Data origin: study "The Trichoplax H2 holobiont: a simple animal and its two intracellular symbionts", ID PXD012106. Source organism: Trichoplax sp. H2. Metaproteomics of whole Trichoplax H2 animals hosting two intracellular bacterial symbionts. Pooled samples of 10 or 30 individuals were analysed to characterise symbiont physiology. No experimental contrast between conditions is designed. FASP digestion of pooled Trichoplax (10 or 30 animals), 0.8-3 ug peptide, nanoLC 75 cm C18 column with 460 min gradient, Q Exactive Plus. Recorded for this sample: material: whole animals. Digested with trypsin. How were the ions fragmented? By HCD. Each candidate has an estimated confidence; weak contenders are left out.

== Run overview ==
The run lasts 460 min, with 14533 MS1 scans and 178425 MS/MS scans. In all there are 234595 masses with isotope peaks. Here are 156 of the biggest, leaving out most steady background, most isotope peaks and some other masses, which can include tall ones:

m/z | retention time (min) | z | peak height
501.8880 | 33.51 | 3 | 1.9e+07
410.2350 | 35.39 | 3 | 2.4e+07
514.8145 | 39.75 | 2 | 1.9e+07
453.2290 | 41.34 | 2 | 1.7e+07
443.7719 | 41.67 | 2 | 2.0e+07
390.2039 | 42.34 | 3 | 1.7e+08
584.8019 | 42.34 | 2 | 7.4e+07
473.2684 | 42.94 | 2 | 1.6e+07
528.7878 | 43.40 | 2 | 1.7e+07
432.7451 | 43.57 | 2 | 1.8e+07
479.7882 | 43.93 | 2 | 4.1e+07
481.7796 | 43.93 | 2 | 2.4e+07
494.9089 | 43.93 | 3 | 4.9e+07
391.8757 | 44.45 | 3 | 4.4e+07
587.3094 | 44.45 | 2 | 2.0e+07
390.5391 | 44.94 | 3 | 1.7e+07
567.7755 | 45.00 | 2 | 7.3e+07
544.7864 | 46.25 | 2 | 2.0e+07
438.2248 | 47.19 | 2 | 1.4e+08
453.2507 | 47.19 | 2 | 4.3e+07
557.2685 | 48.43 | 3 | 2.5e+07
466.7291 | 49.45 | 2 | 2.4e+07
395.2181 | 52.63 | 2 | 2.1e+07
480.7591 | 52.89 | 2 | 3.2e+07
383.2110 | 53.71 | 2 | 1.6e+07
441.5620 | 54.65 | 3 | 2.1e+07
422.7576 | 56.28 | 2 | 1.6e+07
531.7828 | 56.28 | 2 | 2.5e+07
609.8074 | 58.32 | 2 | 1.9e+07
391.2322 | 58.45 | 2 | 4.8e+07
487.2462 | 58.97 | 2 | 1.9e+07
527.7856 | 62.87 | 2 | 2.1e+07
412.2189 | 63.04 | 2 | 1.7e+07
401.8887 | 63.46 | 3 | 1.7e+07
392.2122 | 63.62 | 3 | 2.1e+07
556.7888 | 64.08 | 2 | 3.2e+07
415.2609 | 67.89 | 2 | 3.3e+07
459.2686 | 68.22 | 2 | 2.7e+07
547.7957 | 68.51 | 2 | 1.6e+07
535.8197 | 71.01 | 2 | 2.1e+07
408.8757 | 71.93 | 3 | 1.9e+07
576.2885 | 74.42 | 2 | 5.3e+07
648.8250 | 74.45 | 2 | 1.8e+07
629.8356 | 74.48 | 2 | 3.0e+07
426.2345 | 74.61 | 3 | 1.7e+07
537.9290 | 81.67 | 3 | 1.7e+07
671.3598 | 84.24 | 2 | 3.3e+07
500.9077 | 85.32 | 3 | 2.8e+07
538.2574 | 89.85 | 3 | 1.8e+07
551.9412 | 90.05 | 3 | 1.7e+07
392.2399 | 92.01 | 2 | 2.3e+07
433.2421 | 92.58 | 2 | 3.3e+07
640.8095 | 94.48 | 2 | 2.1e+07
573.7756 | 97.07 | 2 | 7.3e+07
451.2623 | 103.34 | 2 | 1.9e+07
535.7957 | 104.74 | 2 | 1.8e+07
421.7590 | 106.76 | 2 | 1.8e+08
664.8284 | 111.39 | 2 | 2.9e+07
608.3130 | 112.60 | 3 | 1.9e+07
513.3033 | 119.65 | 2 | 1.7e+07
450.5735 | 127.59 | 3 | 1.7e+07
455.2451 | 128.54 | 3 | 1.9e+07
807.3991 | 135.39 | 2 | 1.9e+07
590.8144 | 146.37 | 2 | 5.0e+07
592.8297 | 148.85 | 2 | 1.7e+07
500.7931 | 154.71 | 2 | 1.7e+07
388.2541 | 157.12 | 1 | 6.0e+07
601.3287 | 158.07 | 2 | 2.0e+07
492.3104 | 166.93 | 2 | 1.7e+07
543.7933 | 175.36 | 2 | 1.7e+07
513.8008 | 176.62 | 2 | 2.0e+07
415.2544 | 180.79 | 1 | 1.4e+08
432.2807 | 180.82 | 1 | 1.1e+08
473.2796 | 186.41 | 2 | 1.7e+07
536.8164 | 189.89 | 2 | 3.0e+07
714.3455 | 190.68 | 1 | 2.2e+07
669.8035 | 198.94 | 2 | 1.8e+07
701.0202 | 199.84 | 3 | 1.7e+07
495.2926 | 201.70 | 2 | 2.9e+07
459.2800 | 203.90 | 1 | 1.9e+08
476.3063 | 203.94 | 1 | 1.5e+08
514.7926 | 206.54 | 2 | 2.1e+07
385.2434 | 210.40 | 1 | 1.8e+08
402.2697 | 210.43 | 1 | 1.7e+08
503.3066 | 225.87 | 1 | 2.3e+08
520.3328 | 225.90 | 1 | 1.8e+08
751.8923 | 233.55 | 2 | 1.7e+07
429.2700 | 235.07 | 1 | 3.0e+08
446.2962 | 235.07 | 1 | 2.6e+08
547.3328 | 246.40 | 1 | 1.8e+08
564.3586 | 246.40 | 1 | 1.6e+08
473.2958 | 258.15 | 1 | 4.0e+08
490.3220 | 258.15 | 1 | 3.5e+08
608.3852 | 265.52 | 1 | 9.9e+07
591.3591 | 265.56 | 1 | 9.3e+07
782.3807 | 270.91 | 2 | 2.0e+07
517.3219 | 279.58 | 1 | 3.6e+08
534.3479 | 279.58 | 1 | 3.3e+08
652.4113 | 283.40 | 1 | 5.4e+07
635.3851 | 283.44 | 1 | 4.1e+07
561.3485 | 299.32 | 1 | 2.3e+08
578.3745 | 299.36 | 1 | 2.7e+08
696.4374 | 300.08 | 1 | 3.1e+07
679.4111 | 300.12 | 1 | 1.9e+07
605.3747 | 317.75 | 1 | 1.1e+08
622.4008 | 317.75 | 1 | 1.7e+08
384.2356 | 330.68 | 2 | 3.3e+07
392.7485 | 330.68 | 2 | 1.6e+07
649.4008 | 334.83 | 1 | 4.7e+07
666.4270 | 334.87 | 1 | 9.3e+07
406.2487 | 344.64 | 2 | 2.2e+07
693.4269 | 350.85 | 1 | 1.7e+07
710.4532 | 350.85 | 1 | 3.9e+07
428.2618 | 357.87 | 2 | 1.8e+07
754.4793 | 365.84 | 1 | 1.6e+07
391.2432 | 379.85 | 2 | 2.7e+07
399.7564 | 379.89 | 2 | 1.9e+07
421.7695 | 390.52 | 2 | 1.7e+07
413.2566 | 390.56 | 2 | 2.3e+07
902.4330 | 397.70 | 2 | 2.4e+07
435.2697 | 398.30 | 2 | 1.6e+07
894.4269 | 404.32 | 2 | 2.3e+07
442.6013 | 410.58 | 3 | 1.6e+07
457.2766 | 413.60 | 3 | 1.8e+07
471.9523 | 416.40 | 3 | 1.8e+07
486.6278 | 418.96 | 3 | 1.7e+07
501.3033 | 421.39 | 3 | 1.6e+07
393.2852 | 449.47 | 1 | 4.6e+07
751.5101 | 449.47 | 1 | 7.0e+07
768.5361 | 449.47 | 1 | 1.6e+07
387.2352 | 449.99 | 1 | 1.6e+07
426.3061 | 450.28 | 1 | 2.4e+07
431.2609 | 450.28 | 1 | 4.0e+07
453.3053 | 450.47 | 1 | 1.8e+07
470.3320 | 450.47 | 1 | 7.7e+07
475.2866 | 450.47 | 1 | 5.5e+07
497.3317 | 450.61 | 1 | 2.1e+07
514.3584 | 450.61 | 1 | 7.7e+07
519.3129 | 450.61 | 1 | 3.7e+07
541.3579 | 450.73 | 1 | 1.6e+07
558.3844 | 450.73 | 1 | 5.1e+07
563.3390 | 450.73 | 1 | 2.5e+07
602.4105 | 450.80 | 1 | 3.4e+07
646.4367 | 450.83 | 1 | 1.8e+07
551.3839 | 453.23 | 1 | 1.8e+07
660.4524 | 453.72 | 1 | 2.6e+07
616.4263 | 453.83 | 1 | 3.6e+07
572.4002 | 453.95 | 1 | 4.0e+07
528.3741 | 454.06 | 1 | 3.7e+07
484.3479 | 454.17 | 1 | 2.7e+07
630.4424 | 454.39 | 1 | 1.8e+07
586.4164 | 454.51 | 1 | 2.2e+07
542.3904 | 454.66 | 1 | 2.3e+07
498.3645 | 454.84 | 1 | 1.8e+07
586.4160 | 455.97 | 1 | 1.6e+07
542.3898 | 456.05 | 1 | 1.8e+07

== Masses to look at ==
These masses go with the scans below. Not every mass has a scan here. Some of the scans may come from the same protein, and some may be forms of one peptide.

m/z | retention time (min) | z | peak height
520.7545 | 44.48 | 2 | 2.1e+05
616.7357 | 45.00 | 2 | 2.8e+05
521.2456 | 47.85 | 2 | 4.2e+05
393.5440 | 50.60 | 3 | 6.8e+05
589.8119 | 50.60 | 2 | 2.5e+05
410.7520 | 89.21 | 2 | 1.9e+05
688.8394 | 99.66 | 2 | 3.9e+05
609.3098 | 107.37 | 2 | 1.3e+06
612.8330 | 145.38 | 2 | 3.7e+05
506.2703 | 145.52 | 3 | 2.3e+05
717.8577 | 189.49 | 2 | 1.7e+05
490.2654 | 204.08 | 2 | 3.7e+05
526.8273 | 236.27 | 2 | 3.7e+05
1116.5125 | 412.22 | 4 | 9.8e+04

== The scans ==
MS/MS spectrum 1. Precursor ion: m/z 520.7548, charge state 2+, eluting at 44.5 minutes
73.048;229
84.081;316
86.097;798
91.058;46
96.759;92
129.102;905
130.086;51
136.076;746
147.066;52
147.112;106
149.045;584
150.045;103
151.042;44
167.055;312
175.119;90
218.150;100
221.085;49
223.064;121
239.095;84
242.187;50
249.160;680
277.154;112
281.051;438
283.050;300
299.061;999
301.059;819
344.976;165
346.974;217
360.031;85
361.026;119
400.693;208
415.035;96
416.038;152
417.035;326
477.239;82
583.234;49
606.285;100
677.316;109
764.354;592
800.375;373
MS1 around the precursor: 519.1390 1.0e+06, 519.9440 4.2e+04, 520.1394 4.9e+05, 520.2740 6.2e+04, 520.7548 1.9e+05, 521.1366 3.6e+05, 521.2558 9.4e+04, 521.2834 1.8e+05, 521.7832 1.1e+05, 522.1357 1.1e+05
Annotation:
mz,ion
175.119,y1 +R
477.239,y4 +NST
606.285,y5 +E
677.316,y6 +A
764.354,y7 +S
277.154,b2 +LY
249.160,a2
86.097,imm. L/I
136.076,imm. Y
Ranking:
#1 LYSAENSTR - 0.99

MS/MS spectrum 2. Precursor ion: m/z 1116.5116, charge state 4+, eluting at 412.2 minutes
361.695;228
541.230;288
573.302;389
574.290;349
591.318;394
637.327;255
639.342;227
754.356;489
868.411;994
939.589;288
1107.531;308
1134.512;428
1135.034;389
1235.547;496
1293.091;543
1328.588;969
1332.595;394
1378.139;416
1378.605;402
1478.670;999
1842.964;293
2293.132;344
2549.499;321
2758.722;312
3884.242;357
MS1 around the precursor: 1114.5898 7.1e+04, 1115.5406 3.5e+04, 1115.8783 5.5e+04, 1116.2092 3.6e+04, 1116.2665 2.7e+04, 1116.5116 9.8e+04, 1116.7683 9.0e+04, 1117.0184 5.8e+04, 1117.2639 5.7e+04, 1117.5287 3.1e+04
Annotation:
mz,ion
1134.512,y19^2+
1235.547,y21^2+ +MA
1293.091,y22^2+ +D
1328.588,y23^2+ +A
1378.139,y24^2+ +V
591.318,b5
868.411,b7 +YN
1107.531,y8-H2O
573.302,b5-H2O
574.290,b5-NH3
Ranking:
#1 QVYTVYNPAN[Deamidated]GEAVAEVADMAEEDVAQVVDSAHQSFHQWR as its M+1 isotope - 0.55

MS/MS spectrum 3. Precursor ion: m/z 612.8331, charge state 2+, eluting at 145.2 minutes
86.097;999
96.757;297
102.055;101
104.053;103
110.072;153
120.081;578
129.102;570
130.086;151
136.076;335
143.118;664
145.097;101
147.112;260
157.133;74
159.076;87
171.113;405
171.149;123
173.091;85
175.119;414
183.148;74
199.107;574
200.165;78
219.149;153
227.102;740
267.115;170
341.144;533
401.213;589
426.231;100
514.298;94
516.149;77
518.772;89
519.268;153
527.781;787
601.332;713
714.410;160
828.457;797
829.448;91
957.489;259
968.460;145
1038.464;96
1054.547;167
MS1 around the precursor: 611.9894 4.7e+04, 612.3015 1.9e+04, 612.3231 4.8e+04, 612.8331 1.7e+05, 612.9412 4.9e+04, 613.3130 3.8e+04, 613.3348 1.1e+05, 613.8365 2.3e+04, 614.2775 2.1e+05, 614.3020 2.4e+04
Annotation:
mz,ion
175.119,y1 +R
401.213,y3 +PE
514.298,y4 +L
601.332,y5 +S
714.410,y6 +I
828.457,y7 +N
957.489,y8 +E
1054.547,y9 +P
527.781,y9^2+
171.113,b2 +VA
518.772,y9-H2O^2+
519.268,y9-NH3^2+
143.118,a2
199.107,PE-CO internal
227.102,PE internal
341.144,PEN internal
86.097,imm. L/I
102.055,imm. E
Ranking:
#1 VAPENISLPER - 0.99

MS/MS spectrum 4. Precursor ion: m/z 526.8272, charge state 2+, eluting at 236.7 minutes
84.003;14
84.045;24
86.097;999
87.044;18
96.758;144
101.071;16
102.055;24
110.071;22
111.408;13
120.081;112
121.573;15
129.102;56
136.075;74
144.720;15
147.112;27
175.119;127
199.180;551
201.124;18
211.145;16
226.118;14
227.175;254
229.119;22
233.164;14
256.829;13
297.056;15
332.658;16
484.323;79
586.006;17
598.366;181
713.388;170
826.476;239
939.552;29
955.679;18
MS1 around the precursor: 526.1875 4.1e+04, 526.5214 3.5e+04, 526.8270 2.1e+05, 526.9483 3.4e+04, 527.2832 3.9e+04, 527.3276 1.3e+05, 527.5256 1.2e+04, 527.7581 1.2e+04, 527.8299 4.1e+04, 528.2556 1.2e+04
Annotation:
mz,ion
175.119,y1 +R
484.323,y4 +PLV
598.366,y5 +N
713.388,y6 +D
826.476,y7 +L
939.552,y8 +L
227.175,b2 +LL
199.180,a2
201.124,LD-CO internal
211.145,PL internal
229.119,LD internal
86.097,imm. L/I
Ranking:
#1 LLLDNPLVR - 0.99

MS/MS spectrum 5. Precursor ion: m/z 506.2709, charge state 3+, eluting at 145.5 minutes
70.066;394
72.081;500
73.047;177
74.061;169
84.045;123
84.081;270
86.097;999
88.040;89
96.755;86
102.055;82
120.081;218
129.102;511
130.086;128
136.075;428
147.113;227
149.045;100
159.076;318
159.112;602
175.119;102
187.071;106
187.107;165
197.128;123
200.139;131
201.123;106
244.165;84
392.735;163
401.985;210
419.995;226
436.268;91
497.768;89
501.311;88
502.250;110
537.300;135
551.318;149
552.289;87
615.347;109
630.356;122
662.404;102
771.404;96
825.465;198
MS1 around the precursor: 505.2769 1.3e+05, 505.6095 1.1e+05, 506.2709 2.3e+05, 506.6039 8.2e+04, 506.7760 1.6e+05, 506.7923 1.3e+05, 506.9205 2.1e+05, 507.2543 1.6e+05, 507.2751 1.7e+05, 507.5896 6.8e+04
Annotation:
mz,ion
175.119,y1 +R
501.311,y4 +VVQ
630.356,y5 +E
436.268,y7^2+ +IK
537.300,y9^2+ +SD
615.347,y11^2+ +GV
187.071,b2 +DA
88.040,a1
159.076,a2
72.081,imm. V
74.061,imm. T
84.045,imm. E-H2O
84.081,imm. K-NH3
86.097,imm. L/I
102.055,imm. E
Ranking:
#1 DATGVSDIKEVVQR - 0.99

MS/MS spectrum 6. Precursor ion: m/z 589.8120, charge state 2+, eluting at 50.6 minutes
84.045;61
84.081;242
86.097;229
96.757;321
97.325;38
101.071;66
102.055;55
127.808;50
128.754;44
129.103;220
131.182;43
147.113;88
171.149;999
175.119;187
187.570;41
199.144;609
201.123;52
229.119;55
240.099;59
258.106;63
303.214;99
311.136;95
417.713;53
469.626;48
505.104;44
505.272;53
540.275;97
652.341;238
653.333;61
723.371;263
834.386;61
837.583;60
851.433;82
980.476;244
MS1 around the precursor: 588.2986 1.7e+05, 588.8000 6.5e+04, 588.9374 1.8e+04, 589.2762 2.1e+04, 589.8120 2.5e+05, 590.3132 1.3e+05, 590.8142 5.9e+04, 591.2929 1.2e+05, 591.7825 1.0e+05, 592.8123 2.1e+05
Annotation:
mz,ion
147.113,y1 +K
303.214,y2 +R
505.272,y4 +SD
652.341,y5 +F
723.371,y6 +A
851.433,y7 +Q
980.476,y8 +E
540.275,y9^2+ +V
199.144,b2 +VV
129.103,y1-H2O
417.713,y7-NH3^2+
171.149,a2
201.123,VE-CO internal
229.119,VE internal
240.099,EQ-H2O internal
258.106,EQ internal
84.045,imm. E-H2O
84.081,imm. K-NH3
101.071,imm. Q
102.055,imm. E
Ranking:
#1 VVEQAFSDRK - 0.99

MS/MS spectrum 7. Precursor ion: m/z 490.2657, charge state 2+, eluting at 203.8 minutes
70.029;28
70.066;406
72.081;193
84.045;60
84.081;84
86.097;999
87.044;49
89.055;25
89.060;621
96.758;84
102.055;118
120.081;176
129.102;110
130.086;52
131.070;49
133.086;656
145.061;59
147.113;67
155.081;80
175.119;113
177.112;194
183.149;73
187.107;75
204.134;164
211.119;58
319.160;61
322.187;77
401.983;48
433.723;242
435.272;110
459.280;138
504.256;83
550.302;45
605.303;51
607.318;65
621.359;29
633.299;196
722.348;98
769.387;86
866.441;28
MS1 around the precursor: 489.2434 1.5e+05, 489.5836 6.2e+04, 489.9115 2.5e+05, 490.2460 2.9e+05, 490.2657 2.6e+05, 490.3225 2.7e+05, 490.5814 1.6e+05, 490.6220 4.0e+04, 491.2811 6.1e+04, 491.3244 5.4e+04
Annotation:
mz,ion
147.113,y1 +K
204.134,y2 +G
319.160,y3 +D
769.387,y7
866.441,y8 +P
433.723,y8^2+
129.102,y1-H2O
130.086,y1-NH3
187.107,y2-NH3
183.149,a2
155.081,PG internal
70.066,imm. P
72.081,imm. V
84.081,imm. K-NH3
86.097,imm. L/I
120.081,imm. F
Ranking:
#1 LPGFFVDGK - 0.99

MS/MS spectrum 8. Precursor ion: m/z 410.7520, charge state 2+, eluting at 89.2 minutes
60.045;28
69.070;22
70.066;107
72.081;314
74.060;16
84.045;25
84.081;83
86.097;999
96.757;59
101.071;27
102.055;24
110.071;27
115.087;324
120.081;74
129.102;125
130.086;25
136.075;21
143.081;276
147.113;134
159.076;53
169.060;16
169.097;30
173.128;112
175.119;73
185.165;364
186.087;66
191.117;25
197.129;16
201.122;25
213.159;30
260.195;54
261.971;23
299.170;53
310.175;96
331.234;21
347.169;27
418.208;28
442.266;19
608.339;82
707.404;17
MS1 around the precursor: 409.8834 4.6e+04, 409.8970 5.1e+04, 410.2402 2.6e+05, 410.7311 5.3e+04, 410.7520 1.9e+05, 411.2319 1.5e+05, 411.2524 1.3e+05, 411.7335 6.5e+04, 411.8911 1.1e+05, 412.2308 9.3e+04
Annotation: -
Ranking: unidentified

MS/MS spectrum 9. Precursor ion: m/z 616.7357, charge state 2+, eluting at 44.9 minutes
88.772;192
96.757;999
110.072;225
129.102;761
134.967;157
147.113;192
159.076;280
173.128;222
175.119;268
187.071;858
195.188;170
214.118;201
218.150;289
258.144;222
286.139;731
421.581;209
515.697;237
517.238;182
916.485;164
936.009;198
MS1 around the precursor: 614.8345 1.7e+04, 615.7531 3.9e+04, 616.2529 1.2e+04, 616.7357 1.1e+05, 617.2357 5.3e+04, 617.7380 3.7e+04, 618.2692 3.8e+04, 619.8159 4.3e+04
Annotation: -
Ranking: unknown

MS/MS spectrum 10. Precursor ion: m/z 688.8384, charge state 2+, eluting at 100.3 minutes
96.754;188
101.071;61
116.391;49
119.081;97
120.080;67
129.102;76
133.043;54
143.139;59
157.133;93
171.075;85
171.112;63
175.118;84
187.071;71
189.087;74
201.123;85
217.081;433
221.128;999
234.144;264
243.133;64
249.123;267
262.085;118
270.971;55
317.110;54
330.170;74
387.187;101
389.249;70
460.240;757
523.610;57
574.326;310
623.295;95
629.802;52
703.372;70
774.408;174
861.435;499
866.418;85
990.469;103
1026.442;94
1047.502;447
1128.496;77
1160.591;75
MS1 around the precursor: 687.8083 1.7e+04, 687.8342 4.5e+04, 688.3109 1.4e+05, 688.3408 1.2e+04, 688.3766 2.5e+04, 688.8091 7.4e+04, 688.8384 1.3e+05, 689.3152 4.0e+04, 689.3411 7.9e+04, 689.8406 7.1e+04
Annotation:
mz,ion
175.118,y1 +R
389.249,y3 +TL
574.326,y5 +GQ
703.372,y6 +E
774.408,y7 +A
861.435,y8 +S
990.469,y9 +E
1047.502,y10 +G
1160.591,y11 +L
217.081,b2 +TD
330.170,b3 +L
387.187,b4 +G
629.802,y12-NH3^2+
189.087,a2
101.071,imm. Q
Ranking:
#1 TDLGESAEGQTLR - 0.99

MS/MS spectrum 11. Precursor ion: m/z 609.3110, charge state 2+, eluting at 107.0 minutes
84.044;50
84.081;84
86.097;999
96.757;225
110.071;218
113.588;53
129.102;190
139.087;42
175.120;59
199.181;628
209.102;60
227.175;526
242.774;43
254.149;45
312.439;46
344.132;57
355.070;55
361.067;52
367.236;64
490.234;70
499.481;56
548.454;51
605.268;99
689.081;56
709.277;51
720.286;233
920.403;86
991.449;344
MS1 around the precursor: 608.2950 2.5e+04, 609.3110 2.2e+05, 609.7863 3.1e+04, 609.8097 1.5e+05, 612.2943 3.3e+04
Annotation:
mz,ion
175.120,y1 +R
490.234,y4 +NSN
605.268,y5 +D
720.286,y6 +D
920.403,y8 +SI
991.449,y9 +A
227.175,b2 +LL
367.236,b4-H2O
199.181,a2
86.097,imm. L/I
Ranking:
#1 LLASIDDNSNR - 0.99

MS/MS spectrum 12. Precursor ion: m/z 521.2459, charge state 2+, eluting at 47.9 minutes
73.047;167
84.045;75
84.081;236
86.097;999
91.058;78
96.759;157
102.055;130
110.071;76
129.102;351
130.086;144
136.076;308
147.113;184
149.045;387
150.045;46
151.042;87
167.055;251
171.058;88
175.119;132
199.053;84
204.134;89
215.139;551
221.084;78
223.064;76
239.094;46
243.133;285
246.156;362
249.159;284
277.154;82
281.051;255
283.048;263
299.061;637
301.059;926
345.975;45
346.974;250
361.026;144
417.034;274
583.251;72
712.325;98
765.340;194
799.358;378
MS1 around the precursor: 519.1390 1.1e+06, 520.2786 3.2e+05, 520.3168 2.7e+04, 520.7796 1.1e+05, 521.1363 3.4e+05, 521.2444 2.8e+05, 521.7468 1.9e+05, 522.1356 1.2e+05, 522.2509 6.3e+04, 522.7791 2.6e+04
Annotation:
mz,ion
175.119,y1 +R
246.156,y2 +A
712.325,y6
799.358,y7 +S
243.133,b2 +LE
215.139,a2
84.045,imm. E-H2O
86.097,imm. L/I
102.055,imm. E
136.076,imm. Y
Ranking:
#1 LESSTYDAR - 0.99

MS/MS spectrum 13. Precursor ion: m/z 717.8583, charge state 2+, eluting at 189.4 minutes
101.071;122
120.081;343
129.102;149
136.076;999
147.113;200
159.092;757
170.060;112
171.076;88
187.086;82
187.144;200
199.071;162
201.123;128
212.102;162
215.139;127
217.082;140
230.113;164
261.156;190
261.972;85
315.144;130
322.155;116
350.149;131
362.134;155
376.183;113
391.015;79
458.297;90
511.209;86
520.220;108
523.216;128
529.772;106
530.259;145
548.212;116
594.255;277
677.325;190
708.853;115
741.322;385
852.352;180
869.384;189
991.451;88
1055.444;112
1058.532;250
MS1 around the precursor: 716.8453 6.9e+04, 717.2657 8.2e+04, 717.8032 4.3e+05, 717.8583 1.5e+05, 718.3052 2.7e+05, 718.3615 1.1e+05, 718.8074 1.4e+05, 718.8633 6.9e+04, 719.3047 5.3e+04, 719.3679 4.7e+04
Annotation:
mz,ion
147.113,y1 +K
1058.532,y9
529.772,y9^2+
230.113,b2 +QT
129.102,y1-H2O
212.102,b2-H2O
101.071,a1
708.853,precursor-H2O^2+
120.081,imm. F
Ranking:
#1 QTFPNELDTLEK - 0.90
Probably co-isolated: ESYWQFAM[Oxidation]DGGK, charge 2, m/z 717.80; its peaks: b2 217.082, y3 261.156, y4 376.183, y5 523.216, y6 594.255, y7 741.322, y8 869.384

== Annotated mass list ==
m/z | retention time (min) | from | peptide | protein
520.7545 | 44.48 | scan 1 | LYSAENSTR | THO complex subunit 5 homolog (B3S699)
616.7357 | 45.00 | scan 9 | unknown | -
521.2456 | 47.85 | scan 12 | LESSTYDAR | ODAD1 central coiled coil region domain-containing protein (B3RP65)
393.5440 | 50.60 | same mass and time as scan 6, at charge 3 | VVEQAFSDRK | ODAD1 central coiled coil region domain-containing protein (B3RP65)
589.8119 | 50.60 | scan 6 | VVEQAFSDRK | ODAD1 central coiled coil region domain-containing protein (B3RP65)
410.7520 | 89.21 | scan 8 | unknown | -
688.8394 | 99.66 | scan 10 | TDLGESAEGQTLR | ODAD1 central coiled coil region domain-containing protein (B3RP65)
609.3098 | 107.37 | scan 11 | LLASIDDNSNR | DSBA-like thioredoxin domain-containing protein (B3RTU9)
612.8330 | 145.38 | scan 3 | VAPENISLPER | THO complex subunit 5 homolog (B3S699)
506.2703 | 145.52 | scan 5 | DATGVSDIKEVVQR | ODAD1 central coiled coil region domain-containing protein (B3RP65)
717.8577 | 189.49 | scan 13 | QTFPNELDTLEK | ODAD1 central coiled coil region domain-containing protein (B3RP65)
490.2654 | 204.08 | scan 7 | LPGFFVDGK | DSBA-like thioredoxin domain-containing protein (B3RTU9)
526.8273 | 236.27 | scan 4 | LLLDNPLVR | Succinate-semialdehyde dehydrogenase (B3RUT6)
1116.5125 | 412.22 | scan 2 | QVYTVYNPAN[Deamidated]GEAVAEVADMAEEDVAQVVDSAHQSFHQWR as its M+1 isotope (uncertain) | Succinate-semialdehyde dehydrogenase (B3RUT6), if the peptide is right

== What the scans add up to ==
- Scans 1 and 3: 2 peptides of THO complex subunit 5 homolog (TRIADDRAFT_59730, B3S699, Trichoplax adhaerens). These scans cover residues 83-91 and 177-187 of its 684 residues.
- Scans 5, 6, 10, 12 and 13: 5 peptides of ODAD1 central coiled coil region domain-containing protein (TRIADDRAFT_53420, B3RP65, Trichoplax adhaerens). These scans cover residues 63-72, 135-147, 182-193, 226-234 and 302-315 of its 540 residues.
- Scans 7 and 11: 2 peptides of DSBA-like thioredoxin domain-containing protein (TRIADDRAFT_56055, B3RTU9, Trichoplax adhaerens). These scans cover residues 97-107 and 170-178 of its 348 residues.